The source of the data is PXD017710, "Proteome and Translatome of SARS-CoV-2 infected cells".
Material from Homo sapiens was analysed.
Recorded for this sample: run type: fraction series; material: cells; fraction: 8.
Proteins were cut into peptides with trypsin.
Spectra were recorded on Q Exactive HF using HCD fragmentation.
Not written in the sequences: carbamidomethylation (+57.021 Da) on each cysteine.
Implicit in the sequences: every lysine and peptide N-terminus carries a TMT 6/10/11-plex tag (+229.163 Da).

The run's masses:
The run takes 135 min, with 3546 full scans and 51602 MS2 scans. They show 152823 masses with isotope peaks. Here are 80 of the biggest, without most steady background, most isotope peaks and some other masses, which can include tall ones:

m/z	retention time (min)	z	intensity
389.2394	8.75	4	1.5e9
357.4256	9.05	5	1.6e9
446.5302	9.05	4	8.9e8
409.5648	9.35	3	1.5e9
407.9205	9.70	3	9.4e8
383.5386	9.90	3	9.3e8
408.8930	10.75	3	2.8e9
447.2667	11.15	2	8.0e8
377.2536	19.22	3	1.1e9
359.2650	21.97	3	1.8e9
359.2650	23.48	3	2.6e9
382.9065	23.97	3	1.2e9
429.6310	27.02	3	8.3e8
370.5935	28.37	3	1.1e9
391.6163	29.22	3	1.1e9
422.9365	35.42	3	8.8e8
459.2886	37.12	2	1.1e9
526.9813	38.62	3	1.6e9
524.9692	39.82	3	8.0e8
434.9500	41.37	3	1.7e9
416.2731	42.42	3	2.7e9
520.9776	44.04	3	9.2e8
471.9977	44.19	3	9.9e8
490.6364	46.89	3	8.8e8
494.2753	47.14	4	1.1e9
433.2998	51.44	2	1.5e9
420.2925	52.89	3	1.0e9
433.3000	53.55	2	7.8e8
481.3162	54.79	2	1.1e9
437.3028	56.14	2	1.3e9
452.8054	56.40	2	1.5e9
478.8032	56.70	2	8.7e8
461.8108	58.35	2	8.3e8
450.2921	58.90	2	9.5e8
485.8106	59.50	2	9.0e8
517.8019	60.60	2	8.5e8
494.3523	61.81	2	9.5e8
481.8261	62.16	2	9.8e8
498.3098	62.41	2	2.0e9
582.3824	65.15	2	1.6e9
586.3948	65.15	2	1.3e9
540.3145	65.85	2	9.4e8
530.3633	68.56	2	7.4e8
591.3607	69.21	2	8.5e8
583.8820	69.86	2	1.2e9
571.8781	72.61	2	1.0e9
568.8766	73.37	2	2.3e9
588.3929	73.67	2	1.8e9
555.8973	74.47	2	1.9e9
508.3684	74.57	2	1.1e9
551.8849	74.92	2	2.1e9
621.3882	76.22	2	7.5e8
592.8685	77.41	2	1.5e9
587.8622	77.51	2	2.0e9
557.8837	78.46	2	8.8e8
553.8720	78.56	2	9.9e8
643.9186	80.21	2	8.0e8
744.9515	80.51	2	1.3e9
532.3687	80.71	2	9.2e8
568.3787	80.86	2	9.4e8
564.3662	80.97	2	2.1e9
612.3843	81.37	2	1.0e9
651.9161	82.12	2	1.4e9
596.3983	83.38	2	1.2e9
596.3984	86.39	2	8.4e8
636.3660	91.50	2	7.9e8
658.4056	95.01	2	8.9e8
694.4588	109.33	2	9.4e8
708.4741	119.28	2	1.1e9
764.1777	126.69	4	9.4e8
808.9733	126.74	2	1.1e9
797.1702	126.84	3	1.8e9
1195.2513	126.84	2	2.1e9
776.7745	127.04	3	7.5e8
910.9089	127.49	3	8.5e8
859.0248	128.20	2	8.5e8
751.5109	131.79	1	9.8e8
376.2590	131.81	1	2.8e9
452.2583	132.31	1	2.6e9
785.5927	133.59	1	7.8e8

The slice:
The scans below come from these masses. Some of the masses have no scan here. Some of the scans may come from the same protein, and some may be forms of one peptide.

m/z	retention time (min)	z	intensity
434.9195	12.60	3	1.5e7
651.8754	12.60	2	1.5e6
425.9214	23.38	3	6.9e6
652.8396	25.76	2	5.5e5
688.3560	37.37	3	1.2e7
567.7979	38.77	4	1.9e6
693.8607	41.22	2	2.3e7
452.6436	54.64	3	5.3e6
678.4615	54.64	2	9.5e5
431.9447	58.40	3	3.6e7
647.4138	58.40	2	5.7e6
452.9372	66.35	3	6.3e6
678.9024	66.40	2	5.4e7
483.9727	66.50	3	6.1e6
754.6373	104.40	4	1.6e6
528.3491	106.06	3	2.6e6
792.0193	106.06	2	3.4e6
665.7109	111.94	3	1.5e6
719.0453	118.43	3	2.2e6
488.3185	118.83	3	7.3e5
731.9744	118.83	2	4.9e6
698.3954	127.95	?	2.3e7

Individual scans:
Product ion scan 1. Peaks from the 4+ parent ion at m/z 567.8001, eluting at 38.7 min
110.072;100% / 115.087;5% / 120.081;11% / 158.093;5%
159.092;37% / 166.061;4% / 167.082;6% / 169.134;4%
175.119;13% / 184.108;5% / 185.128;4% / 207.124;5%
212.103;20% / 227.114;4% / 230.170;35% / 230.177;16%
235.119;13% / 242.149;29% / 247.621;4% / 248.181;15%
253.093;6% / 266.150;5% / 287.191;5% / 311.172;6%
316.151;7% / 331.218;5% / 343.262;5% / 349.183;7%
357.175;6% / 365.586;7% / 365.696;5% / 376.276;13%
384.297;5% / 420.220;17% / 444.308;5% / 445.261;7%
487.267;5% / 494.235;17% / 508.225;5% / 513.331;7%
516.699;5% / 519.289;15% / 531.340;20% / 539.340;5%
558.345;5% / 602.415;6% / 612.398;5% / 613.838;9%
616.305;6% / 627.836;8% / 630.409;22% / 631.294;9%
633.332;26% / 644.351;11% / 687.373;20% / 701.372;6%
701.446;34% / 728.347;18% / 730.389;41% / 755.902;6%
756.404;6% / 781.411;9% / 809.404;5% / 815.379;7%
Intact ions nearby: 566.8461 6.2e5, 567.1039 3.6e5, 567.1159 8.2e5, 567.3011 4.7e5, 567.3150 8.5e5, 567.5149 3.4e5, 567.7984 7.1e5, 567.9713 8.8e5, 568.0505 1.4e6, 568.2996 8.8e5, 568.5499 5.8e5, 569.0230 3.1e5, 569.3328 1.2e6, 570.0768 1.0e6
Fragment annotation: {"175.119": "y1 +R", "349.183": "y3 +SS", "420.220": "y4 +A", "519.289": "y5 +V", "633.332": "y6 +N", "365.696": "y7^2 +P", "331.218": "b1 +T", "445.261": "b3 +GG", "558.345": "b4 +I", "730.389": "b6 +GD", "487.267": "b8^2 +SR", "627.836": "b11^2 +PPS", "701.372": "b12^2 +F", "158.093": "y1-17", "616.305": "y6-17", "311.172": "internal PNV", "110.072": "H immonium", "120.081": "F immonium", "230.170": "cleaved tag"}
Putative peptide: TGGIGDSRPPSFHPNVASSR
ID confidence: confident

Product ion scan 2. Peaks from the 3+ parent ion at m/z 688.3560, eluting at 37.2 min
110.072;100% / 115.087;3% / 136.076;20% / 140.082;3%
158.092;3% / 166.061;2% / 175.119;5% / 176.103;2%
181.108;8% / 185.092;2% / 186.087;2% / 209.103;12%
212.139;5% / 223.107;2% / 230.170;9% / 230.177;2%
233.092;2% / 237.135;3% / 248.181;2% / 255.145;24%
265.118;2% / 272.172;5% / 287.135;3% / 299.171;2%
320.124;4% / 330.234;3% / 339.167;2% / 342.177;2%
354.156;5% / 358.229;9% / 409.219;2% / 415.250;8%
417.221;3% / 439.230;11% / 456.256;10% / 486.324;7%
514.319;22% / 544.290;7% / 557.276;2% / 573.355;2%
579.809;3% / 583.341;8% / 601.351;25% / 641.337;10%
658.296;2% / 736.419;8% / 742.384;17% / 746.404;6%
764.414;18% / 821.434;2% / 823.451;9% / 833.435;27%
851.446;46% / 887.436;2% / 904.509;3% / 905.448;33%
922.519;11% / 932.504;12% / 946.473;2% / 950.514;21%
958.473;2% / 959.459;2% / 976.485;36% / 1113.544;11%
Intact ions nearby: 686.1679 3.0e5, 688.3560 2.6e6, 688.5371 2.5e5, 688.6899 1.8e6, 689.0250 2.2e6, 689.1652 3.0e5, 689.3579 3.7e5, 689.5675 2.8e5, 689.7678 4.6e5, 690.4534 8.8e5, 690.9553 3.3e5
Fragment annotation: {"175.119": "y1 +R", "272.172": "y2 +P", "456.256": "y4 +PS", "641.337": "y6 +GQ", "742.384": "y7 +T", "905.448": "y8 +Y", "976.485": "y9 +A", "1113.544": "y10 +H", "557.276": "y10^2", "358.229": "b1 +Q", "415.250": "b2 +G", "514.319": "b3 +V", "601.351": "b4 +S", "764.414": "b5 +Y", "851.446": "b6 +S", "950.514": "b7 +V", "544.290": "b8^2 +H", "579.809": "b9^2 +A", "158.092": "y1-17", "255.145": "y2-17", "342.177": "y3-17", "439.230": "y4-17", "887.436": "y8-18", "958.473": "y9-18", "959.459": "y9-17", "583.341": "b4-18", "746.404": "b5-18", "833.435": "b6-18", "932.504": "b7-18", "330.234": "a1", "486.324": "a3", "573.355": "a4", "736.419": "a5", "823.451": "a6", "922.519": "a7", "181.108": "internal HA-28", "185.092": "internal PS", "186.087": "internal GQ", "209.103": "internal HA", "237.135": "internal VH", "265.118": "internal YT", "287.135": "internal TGQ", "110.072": "H immonium", "136.076": "Y immonium", "230.170": "cleaved tag"}
Putative peptide: QGVSYSVHAYTGQPSPR
ID confidence: confident

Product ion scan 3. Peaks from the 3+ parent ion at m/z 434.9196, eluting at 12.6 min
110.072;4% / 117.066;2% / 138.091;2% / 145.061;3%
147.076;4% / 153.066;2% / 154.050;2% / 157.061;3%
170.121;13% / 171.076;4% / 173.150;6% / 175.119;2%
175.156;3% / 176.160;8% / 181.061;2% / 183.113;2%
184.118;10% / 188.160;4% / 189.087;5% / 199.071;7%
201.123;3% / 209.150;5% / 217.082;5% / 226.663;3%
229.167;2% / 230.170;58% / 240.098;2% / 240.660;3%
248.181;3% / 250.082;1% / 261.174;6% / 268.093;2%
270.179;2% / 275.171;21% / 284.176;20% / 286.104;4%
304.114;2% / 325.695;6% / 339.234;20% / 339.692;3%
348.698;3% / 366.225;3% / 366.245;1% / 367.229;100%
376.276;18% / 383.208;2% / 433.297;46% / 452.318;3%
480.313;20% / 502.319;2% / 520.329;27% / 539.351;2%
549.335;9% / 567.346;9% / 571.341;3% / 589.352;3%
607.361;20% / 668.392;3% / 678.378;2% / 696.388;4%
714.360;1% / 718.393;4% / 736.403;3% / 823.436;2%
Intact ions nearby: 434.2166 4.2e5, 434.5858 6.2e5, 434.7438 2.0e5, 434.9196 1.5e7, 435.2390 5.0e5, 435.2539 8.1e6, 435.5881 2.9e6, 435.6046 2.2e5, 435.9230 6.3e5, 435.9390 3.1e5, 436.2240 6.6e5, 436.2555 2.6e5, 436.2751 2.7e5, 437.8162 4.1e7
Fragment annotation: {"376.276": "y1 +K", "433.297": "y2 +G", "520.329": "y3 +S", "607.361": "y4 +S", "736.403": "y5 +E", "823.436": "y6 +S", "367.229": "b1 +H", "184.118": "b1^2", "480.313": "b2 +L", "240.660": "b2^2", "567.346": "b3 +S", "284.176": "b3^2", "696.388": "b4 +E", "348.698": "b4^2", "502.319": "y3-18", "589.352": "y4-18", "718.393": "y5-18", "549.335": "b3-18", "275.171": "b3-18^2", "678.378": "b4-18", "339.692": "b4-18^2", "383.208": "b5-18^2", "339.234": "a1", "452.318": "a2", "539.351": "a3", "668.392": "a4", "117.066": "internal SG-28", "145.061": "internal SG", "183.113": "internal LS-18", "189.087": "internal SE-28", "199.071": "internal SE-18", "201.123": "internal LS", "217.082": "internal SE", "286.104": "internal SES-18", "304.114": "internal SES", "110.072": "H immonium", "230.170": "cleaved tag"}
Putative peptide: HLSESSGK
ID confidence: confident

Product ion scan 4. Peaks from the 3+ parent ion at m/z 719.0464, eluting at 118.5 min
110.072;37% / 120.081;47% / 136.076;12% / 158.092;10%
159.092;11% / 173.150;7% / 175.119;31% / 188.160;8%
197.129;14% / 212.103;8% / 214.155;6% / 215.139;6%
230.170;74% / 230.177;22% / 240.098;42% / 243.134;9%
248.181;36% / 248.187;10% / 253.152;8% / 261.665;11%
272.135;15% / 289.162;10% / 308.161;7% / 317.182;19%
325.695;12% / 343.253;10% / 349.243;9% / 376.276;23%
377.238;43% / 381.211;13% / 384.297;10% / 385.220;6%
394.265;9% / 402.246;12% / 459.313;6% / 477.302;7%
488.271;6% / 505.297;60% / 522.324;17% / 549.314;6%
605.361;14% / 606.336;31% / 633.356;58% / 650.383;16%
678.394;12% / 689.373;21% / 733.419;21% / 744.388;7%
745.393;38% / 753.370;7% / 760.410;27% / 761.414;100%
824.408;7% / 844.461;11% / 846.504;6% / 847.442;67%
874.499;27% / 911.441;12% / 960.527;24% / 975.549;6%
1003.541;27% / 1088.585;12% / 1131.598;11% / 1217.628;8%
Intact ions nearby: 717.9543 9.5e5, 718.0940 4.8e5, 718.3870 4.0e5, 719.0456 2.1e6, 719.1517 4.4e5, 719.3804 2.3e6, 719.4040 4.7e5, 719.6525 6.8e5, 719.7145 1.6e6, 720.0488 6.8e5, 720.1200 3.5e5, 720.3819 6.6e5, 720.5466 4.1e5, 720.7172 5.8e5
Fragment annotation: {"175.119": "y1 +R", "289.162": "y2 +N", "402.246": "y3 +L", "549.314": "y4 +F", "606.336": "y5 +G", "753.370": "y6 +M(ox)", "824.408": "y7 +A", "911.441": "y8 +S", "377.238": "b1 +F", "505.297": "b2 +Q", "633.356": "b3 +Q", "761.414": "b4 +Q", "874.499": "b5 +L", "1003.541": "b6 +E", "1131.598": "b7 +Q", "158.092": "y1-17", "272.135": "y2-17", "385.220": "y3-17", "689.373": "y6-64", "760.410": "y7-64", "847.442": "y8-64", "960.527": "y9-64", "1088.585": "y10-64", "1217.628": "y11-64", "488.271": "b2-17", "744.388": "b4-17", "349.243": "a1", "477.302": "a2", "605.361": "a3", "733.419": "a4", "846.504": "a5", "975.549": "a6", "215.139": "internal LE-28", "243.134": "internal LE", "120.081": "F immonium", "230.170": "cleaved tag"}
Putative peptide: FQQQLEQLSAM(ox)GFLNR
ID confidence: confident

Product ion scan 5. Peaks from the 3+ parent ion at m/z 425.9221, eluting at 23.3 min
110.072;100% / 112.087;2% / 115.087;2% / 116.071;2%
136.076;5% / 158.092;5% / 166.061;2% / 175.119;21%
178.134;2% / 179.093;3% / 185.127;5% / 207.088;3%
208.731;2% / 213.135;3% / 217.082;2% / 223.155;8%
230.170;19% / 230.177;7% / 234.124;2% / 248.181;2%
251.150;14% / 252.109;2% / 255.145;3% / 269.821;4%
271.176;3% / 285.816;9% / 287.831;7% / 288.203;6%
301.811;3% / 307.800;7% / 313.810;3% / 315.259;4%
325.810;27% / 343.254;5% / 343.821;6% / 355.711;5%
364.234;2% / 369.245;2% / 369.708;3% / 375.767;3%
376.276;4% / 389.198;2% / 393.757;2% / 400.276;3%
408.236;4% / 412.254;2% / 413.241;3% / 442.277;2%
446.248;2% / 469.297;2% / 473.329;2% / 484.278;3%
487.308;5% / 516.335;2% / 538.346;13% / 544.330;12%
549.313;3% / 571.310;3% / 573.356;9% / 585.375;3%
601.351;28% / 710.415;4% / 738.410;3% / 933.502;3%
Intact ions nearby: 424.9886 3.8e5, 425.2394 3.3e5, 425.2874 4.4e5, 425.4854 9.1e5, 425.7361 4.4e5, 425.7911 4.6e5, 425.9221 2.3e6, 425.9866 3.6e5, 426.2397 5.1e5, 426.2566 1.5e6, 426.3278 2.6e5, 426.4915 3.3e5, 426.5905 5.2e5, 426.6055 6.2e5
Fragment annotation: {"175.119": "y1 +R", "288.203": "y2 +L", "213.135": "y3^2 +H", "538.346": "y4 +L", "933.502": "y9", "343.254": "b1 +L", "400.276": "b2 +G", "487.308": "b3 +S", "544.330": "b4 +G", "601.351": "b5 +G", "738.410": "b6 +H", "369.708": "b6^2", "158.092": "y1-17", "271.176": "y2-17", "408.236": "y3-17", "469.297": "b3-18", "315.259": "a1", "516.335": "a4", "573.356": "a5", "710.415": "a6", "223.155": "internal HL-28", "251.150": "internal HL", "252.109": "internal GGH", "364.234": "internal LHL", "110.072": "H immonium", "112.087": "R-17 immonium", "230.170": "cleaved tag"}
Putative peptide: LGSGGHLHLR
ID confidence: confident

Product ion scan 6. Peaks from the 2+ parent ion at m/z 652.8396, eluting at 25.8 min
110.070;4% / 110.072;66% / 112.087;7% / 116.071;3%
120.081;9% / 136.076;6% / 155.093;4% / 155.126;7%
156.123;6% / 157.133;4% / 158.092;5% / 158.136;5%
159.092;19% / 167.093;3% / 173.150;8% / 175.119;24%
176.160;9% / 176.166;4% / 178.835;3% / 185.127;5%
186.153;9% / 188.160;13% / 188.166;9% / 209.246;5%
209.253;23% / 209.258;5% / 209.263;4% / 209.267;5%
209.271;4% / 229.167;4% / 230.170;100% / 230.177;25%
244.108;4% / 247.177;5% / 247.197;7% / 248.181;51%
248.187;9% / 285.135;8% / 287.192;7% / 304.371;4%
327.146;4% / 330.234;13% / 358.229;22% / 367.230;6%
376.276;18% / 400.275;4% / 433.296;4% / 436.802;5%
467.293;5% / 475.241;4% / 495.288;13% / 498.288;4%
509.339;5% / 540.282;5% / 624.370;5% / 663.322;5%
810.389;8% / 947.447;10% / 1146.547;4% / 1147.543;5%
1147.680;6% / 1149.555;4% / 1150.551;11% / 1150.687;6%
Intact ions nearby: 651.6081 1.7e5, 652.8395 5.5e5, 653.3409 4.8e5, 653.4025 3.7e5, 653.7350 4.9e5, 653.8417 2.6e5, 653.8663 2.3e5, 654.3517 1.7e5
Fragment annotation: {"175.119": "y1 +R", "475.241": "y4 +GGW", "663.322": "y6 +ST", "810.389": "y7 +F", "947.447": "y8 +H", "358.229": "b1 +Q", "495.288": "b2 +H", "158.092": "y1-17", "330.234": "a1", "467.293": "a2", "110.072": "H immonium", "112.087": "R-17 immonium", "120.081": "F immonium", "159.092": "W immonium", "230.170": "cleaved tag"}
Putative peptide: QHFSTGGWR
ID confidence: confident

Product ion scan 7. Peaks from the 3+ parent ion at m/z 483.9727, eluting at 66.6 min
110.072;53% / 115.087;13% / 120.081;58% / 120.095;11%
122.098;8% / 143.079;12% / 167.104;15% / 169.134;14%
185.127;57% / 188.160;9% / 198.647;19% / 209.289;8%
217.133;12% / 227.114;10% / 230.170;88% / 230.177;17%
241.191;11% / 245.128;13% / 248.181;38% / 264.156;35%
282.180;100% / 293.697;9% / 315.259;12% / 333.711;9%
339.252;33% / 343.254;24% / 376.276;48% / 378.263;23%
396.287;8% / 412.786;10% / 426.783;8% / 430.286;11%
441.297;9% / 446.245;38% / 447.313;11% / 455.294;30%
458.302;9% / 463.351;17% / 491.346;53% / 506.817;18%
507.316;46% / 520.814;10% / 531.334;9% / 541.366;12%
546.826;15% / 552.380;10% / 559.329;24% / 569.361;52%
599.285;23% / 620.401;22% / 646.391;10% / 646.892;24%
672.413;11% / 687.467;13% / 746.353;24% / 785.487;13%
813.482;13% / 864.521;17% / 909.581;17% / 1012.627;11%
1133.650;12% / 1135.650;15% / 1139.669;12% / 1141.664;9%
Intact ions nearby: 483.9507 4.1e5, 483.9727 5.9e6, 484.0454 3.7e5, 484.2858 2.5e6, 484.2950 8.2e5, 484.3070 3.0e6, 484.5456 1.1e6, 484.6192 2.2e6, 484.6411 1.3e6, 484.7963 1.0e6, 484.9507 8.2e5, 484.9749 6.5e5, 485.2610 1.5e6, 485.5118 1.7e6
Fragment annotation: {"376.276": "y1 +K", "507.316": "y2 +M", "620.401": "y3 +L", "864.521": "y5 +PF", "343.254": "b1 +I", "430.286": "b2 +S", "293.697": "b3^2 +R", "569.361": "b3-17", "333.711": "b4-17^2", "813.482": "b5-17", "315.259": "a1", "120.081": "F immonium", "230.170": "cleaved tag"}
Putative peptide: ISRPFLMK
ID confidence: probable

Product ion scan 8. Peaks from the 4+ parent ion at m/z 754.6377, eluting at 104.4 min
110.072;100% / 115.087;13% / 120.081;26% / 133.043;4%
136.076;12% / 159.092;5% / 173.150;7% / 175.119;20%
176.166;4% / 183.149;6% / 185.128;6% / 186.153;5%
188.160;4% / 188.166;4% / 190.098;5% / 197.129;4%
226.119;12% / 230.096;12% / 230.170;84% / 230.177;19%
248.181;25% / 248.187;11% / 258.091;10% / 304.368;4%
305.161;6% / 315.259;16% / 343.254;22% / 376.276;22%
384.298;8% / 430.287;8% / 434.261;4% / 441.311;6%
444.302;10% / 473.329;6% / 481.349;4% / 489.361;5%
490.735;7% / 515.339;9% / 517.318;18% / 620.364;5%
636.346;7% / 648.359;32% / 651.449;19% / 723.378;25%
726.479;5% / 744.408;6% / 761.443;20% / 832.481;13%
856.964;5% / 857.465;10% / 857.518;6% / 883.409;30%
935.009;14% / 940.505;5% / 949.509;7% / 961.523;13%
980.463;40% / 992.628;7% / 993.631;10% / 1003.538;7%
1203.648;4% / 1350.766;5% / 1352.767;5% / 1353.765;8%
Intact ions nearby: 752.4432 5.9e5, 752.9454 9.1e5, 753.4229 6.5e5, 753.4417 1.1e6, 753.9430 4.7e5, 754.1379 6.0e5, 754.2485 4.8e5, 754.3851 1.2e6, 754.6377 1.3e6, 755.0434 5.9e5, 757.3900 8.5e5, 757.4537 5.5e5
Fragment annotation: {"175.119": "y1 +R", "636.346": "y5", "723.378": "y6 +S", "883.409": "y7 +C", "980.463": "y8 +P", "490.735": "y8^2", "343.254": "b1 +L", "430.287": "b2 +S", "517.318": "b3 +S", "648.359": "b4 +M", "761.443": "b5 +L", "832.481": "b6 +A", "961.523": "b7 +E", "1203.648": "b9 +LE", "744.408": "b11^2 +QR", "856.964": "b13^2 +PQ", "305.161": "y2-17", "315.259": "a1", "620.364": "a4", "185.128": "internal LA", "226.119": "internal PQ", "230.096": "internal PC-28", "258.091": "internal PC", "110.072": "H immonium", "120.081": "F immonium", "133.043": "C(cam) immonium", "230.170": "cleaved tag", "857.465": "b13^2 13C"}
Putative peptide: LSSMLAELEQRPQPSHPCSNSIFR selected as M+2
ID confidence: confident

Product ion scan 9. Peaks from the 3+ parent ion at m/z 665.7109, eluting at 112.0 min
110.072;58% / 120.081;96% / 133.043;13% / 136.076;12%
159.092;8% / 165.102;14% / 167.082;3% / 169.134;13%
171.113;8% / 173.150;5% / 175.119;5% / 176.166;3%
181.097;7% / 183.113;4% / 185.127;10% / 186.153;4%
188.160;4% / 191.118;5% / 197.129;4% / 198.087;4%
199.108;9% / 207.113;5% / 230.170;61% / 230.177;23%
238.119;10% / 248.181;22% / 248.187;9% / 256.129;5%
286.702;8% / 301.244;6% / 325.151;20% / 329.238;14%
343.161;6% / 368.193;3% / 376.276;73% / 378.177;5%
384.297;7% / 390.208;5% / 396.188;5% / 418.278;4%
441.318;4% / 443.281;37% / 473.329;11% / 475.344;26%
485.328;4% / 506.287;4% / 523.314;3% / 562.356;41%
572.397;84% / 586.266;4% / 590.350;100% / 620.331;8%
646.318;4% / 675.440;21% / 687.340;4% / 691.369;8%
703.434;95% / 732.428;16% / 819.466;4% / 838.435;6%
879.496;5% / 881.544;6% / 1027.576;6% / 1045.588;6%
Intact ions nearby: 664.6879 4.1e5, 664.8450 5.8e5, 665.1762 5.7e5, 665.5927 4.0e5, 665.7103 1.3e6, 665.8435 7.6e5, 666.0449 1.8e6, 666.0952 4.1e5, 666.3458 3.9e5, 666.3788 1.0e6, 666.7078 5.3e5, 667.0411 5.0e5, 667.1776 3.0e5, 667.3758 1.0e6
Fragment annotation: {"376.276": "y1 +K", "475.344": "y2 +V", "572.397": "y3 +P", "286.702": "y3^2", "732.428": "y4 +C", "879.496": "y5 +F", "329.238": "b1 +V", "443.281": "b2 +N", "590.350": "b3 +F", "703.434": "b4 +I", "1045.588": "b8", "1027.576": "b8-18", "301.244": "a1", "562.356": "a3", "675.440": "a4", "169.134": "internal PV-28", "171.113": "internal PT-28", "181.097": "internal PT-18", "197.129": "internal PV", "199.108": "internal PT", "238.119": "internal PTG-18", "256.129": "internal PTG", "343.161": "internal PTGS", "120.081": "F immonium", "133.043": "C(cam) immonium", "230.170": "cleaved tag"}
Putative peptide: VNFIPTGSAFCPVK
ID confidence: confident

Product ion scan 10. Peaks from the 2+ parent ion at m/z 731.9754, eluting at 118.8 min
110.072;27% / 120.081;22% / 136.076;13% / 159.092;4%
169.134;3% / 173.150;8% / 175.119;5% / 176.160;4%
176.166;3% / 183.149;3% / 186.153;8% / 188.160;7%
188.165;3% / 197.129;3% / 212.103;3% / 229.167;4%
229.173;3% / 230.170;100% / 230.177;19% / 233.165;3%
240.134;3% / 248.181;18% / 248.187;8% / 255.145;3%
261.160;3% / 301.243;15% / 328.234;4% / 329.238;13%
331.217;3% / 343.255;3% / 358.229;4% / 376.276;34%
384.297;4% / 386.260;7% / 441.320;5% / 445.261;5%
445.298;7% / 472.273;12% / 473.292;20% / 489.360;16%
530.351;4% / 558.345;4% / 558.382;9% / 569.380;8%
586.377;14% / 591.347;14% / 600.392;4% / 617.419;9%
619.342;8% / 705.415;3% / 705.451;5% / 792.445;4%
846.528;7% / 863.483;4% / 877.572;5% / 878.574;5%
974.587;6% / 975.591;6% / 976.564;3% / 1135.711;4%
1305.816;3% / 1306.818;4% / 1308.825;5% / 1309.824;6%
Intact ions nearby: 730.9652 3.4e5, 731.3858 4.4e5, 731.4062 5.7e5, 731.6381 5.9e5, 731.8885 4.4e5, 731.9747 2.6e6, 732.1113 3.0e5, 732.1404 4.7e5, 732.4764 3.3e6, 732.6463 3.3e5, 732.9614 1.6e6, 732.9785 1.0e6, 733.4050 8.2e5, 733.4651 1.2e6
Fragment annotation: {"376.276": "y1 +K", "489.360": "y2 +L", "617.419": "y3 +Q", "877.572": "y5 +FL", "329.238": "b1 +V", "386.260": "b2 +G", "473.292": "b3 +S", "586.377": "b4 +I", "846.528": "b6 +FL", "974.587": "b7 +Q", "600.392": "y3-17", "301.243": "a1", "445.298": "a3", "558.382": "a4", "120.081": "F immonium", "230.170": "cleaved tag", "878.574": "y5 13C", "975.591": "b7 13C"}
Putative peptide: VGSIFLQLK
ID confidence: confident

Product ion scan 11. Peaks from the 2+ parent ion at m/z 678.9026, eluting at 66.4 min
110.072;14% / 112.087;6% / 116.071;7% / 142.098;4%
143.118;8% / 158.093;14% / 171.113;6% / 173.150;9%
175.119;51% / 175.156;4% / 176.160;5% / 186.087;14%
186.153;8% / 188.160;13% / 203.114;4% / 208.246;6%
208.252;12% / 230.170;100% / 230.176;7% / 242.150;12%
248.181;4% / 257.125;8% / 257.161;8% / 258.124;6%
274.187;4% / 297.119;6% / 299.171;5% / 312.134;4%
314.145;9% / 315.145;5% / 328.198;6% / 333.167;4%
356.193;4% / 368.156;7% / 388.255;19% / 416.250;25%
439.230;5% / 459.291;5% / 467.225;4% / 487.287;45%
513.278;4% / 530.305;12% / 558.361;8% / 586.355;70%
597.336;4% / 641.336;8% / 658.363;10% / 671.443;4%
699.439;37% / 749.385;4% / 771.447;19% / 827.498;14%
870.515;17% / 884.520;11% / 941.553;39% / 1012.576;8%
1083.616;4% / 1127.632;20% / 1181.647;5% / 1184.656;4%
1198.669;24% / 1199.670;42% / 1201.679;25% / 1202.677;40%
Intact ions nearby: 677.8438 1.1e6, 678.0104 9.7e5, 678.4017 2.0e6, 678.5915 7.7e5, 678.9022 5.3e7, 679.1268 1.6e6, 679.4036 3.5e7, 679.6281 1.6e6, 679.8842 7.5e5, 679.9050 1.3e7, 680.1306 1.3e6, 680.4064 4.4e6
Fragment annotation: {"175.119": "y1 +R", "274.187": "y2 +V", "530.305": "y5 +GQA", "658.363": "y6 +Q", "771.447": "y7 +I", "870.515": "y8 +V", "941.553": "y9 +A", "416.250": "b1 +W", "487.287": "b2 +A", "586.355": "b3 +V", "699.439": "b4 +I", "827.498": "b5 +Q", "884.520": "b6 +G", "1012.576": "b7 +Q", "1083.616": "b8 +A", "158.093": "y1-17", "257.161": "y2-17", "328.198": "y3-17", "513.278": "y5-17", "641.336": "y6-17", "388.255": "a1", "459.291": "a2", "558.361": "a3", "671.443": "a4", "143.118": "internal AV-28", "171.113": "internal AV", "186.087": "internal QG", "242.150": "internal IQ", "257.125": "internal GQA", "299.171": "internal IQG", "314.145": "internal QGQ", "356.193": "internal GQAV", "112.087": "R-17 immonium", "230.170": "cleaved tag"}
Putative peptide: WAVIQGQAVR
ID confidence: confident

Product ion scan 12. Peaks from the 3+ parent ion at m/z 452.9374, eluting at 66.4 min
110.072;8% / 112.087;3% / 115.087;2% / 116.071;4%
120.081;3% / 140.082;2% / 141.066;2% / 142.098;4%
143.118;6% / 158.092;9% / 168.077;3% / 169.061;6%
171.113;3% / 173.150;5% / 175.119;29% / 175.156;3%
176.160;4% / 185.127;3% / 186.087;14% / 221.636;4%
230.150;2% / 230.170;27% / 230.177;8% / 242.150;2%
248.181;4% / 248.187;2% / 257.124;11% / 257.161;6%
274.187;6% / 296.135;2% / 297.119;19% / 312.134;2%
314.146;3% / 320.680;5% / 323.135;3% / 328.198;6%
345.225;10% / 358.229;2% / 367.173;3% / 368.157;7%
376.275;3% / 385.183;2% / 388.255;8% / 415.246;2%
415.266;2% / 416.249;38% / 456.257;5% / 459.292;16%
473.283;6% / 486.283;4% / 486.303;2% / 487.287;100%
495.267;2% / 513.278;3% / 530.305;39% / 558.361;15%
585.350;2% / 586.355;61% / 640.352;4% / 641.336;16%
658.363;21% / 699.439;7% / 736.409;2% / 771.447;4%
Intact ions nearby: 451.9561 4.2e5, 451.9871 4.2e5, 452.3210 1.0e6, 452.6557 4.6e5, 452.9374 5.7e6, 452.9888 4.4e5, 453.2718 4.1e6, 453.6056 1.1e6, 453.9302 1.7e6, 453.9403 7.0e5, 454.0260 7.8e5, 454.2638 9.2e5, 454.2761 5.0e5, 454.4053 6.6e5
The same neutral mass as scan 11, at another charge and at about the same time. Shared peaks include scan 11's b2, b3, b4, y1, y2, y5, y6 and y7.
Fragment annotation: {"175.119": "y1 +R", "274.187": "y2 +V", "345.225": "y3 +A", "473.283": "y4 +Q", "530.305": "y5 +G", "658.363": "y6 +Q", "771.447": "y7 +I", "416.249": "b1 +W", "487.287": "b2 +A", "586.355": "b3 +V", "699.439": "b4 +I", "158.092": "y1-17", "257.161": "y2-17", "328.198": "y3-17", "456.257": "y4-17", "513.278": "y5-17", "641.336": "y6-17", "388.255": "a1", "459.292": "a2", "558.361": "a3", "143.118": "internal AV-28", "171.113": "internal AV", "186.087": "internal QG", "242.150": "internal IQ", "257.124": "internal GQA", "314.146": "internal QGQ", "385.183": "internal QGQA", "112.087": "R-17 immonium", "230.170": "cleaved tag"}
Putative peptide: WAVIQGQAVR
ID confidence: confident

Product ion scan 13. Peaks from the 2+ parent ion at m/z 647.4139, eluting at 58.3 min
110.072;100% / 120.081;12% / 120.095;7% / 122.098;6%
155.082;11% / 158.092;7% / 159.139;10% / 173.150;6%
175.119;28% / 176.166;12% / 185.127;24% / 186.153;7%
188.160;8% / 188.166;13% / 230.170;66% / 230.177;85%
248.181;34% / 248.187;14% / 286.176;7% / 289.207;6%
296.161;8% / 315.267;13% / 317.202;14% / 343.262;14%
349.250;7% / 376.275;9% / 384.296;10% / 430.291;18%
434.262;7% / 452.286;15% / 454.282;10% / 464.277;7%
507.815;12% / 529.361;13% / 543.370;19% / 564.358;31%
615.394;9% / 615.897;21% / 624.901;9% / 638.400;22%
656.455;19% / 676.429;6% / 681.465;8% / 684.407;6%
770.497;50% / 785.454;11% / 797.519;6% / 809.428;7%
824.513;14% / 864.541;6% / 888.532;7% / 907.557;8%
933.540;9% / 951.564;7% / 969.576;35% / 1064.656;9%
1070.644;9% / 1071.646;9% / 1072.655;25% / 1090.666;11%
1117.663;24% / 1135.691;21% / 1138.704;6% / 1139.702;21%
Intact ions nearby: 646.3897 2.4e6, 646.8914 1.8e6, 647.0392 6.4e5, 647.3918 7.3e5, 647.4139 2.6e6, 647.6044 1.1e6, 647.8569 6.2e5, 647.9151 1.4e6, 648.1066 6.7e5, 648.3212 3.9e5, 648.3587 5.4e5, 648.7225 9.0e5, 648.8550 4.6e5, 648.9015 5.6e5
Fragment annotation: {"175.119": "y1 +R", "864.541": "y7", "317.202": "b1 +S", "543.370": "b3 +II", "656.455": "b4 +L", "770.497": "b5 +N", "907.557": "b6 +H", "454.282": "b6^2", "158.092": "y1-17", "289.207": "a1", "110.072": "H immonium", "230.170": "cleaved tag"}
Putative peptide: SIILNHVIR
ID confidence: confident

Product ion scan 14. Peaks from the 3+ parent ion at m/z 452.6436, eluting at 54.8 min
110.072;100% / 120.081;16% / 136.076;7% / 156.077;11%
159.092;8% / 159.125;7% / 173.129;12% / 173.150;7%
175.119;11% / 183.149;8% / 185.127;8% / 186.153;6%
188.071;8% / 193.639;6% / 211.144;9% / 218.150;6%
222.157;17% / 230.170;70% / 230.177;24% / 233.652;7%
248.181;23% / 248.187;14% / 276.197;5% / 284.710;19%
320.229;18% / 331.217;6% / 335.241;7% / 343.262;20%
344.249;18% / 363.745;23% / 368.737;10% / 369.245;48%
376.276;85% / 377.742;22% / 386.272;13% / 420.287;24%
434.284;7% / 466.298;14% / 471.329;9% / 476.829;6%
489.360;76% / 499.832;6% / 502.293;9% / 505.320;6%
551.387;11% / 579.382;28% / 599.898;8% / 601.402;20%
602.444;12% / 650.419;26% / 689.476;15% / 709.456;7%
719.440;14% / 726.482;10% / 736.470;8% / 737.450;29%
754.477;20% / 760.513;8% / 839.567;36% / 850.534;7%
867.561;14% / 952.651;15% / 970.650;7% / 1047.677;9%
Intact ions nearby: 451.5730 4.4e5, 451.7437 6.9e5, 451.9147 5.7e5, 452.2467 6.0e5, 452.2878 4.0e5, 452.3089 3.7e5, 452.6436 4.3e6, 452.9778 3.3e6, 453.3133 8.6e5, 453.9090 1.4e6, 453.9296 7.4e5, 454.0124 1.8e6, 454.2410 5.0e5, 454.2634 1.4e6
Fragment annotation: {"376.276": "y1 +K", "489.360": "y2 +I", "602.444": "y3 +I", "689.476": "y4 +S", "760.513": "y5 +A", "970.650": "y7 +PL", "386.272": "b1 +R", "193.639": "b1^2", "754.477": "b5", "377.742": "b5^2", "867.561": "b6 +I", "434.284": "b6^2", "466.298": "b2-17", "233.652": "b2-17^2", "579.382": "b3-17", "650.419": "b4-17", "736.470": "b5-18", "737.450": "b5-17", "368.737": "b5-18^2", "850.534": "b6-17", "726.482": "a5", "839.567": "a6", "230.170": "cleaved tag"}
Putative peptide: RPLASIIK
ID confidence: confident

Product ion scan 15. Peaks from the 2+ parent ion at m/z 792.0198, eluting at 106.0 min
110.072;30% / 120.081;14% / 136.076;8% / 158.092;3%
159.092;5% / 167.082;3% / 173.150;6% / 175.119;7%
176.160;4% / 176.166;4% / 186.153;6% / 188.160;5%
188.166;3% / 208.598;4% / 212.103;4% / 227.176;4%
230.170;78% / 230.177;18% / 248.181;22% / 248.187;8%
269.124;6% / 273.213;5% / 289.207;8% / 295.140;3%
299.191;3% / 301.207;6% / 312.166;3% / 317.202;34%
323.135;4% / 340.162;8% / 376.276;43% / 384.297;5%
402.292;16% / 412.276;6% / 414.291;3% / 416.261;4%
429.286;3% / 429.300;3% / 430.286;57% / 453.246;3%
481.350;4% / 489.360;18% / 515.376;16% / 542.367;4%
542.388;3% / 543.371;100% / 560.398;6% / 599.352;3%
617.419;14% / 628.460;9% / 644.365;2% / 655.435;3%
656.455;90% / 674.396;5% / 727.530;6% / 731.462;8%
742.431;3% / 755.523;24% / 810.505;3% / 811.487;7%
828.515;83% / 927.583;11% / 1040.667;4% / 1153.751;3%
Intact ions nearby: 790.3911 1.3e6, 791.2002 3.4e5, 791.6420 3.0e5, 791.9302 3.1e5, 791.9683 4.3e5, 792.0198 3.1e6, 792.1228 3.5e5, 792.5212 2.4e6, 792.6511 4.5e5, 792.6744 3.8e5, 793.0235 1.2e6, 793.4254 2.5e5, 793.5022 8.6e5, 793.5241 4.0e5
Fragment annotation: {"376.276": "y1 +K", "489.360": "y2 +L", "560.398": "y3 +A", "617.419": "y4 +G", "731.462": "y5 +N", "828.515": "y6 +P", "927.583": "y7 +V", "1040.667": "y8 +L", "1153.751": "y9 +L", "317.202": "b1 +S", "430.286": "b2 +L", "543.371": "b3 +L", "656.455": "b4 +L", "755.523": "b5 +V", "542.388": "y3-18", "811.487": "y6-17", "412.276": "b2-18", "289.207": "a1", "402.292": "a2", "515.376": "a3", "628.460": "a4", "727.530": "a5", "212.103": "internal PN", "227.176": "internal LL", "269.124": "internal PNG", "340.162": "internal PNGA", "453.246": "internal PNGAL", "230.170": "cleaved tag"}
Putative peptide: SLLLVPNGALK
ID confidence: confident

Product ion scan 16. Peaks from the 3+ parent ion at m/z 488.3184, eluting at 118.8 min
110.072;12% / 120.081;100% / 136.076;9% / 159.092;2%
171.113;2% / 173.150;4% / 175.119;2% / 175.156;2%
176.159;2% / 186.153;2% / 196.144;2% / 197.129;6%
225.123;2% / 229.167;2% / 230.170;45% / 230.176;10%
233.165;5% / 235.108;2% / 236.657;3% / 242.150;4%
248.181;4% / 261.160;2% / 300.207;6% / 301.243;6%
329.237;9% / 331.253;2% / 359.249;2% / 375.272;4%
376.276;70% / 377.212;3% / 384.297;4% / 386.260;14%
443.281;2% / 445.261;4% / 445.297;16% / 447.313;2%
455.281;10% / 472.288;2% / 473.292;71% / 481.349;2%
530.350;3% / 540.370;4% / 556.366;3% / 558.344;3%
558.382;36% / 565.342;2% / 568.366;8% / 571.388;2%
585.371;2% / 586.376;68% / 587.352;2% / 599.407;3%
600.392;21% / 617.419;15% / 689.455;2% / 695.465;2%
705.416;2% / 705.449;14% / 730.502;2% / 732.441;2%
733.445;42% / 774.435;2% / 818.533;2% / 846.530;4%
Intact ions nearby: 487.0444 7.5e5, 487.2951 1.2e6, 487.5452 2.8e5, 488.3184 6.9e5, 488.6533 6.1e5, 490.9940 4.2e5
Same neutral mass as scan 10, in a different charge state and at about the same time. Shared peaks include that scan's b1, b2, b3, b4, b6, y1 and y3.
Fragment annotation: {"376.276": "y1 +K", "617.419": "y3 +QL", "730.502": "y4 +L", "329.237": "b1 +V", "386.260": "b2 +G", "473.292": "b3 +S", "586.376": "b4 +I", "733.445": "b5 +F", "846.530": "b6 +L", "359.249": "y1-17", "599.407": "y3-18", "600.392": "y3-17", "455.281": "b3-18", "568.366": "b4-18", "301.243": "a1", "445.297": "a3", "558.382": "a4", "705.449": "a5", "818.533": "a6", "233.165": "internal IF-28", "242.150": "internal LQ", "261.160": "internal IF", "120.081": "F immonium", "230.170": "cleaved tag"}
Putative peptide: VGSIFLQLK
ID confidence: confident

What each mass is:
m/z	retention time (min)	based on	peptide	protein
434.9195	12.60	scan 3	HLSESSGK	MISP
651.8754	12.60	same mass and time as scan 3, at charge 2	HLSESSGK	MISP
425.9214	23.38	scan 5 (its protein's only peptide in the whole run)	LGSGGHLHLR	GDF15 (rests on one peptide)
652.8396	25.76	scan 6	QHFSTGGWR	UBE2O
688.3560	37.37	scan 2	QGVSYSVHAYTGQPSPR	MISP
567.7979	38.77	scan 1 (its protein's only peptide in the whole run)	TGGIGDSRPPSFHPNVASSR	DVL1 (rests on one peptide)
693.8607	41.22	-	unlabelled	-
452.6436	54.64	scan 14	RPLASIIK	ELMO2
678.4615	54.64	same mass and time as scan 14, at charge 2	RPLASIIK	ELMO2
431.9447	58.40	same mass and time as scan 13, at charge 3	SIILNHVIR	ELMO2
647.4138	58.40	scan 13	SIILNHVIR	ELMO2
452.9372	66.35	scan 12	WAVIQGQAVR	MISP
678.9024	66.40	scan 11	WAVIQGQAVR	MISP
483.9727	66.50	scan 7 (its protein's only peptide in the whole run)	ISRPFLMK	NOSTRIN (rests on one peptide)
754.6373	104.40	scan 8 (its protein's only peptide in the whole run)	LSSMLAELEQRPQPSHPCSNSIFR selected as M+2	NOSTRIN (rests on one peptide)
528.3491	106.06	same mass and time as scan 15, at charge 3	SLLLVPNGALK	COMMD7
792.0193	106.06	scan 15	SLLLVPNGALK	COMMD7
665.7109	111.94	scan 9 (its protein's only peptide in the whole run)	VNFIPTGSAFCPVK	GLCCI1 (rests on one peptide)
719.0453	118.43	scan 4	FQQQLEQLSAM(ox)GFLNR	UBQLN1
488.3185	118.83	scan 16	VGSIFLQLK	COMMD7
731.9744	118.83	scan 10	VGSIFLQLK	COMMD7
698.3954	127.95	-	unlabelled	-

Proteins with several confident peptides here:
- Scans 2, 3, 11 and 12: 3 peptides of Mitotic interactor and substrate of PLK1 (MISP, Q8IVT2). These scans cover residues 64-80, 144-153 and 469-476 of its 679 residues.
- Scans 7 and 8: 2 peptides of Nostrin (NOSTRIN, Q8IVI9). These scans cover residues 366-389 and 402-409 of its 506 residues.
- Scans 10, 15 and 16: 2 peptides of COMM domain-containing protein 7 (COMMD7, Q86VX2). These scans cover residues 74-84 and 153-161 of its 200 residues.
- Scans 13 and 14: 2 peptides of Engulfment and cell motility protein 2 (ELMO2, Q96JJ3). These scans cover residues 28-35 and 265-273 of its 720 residues.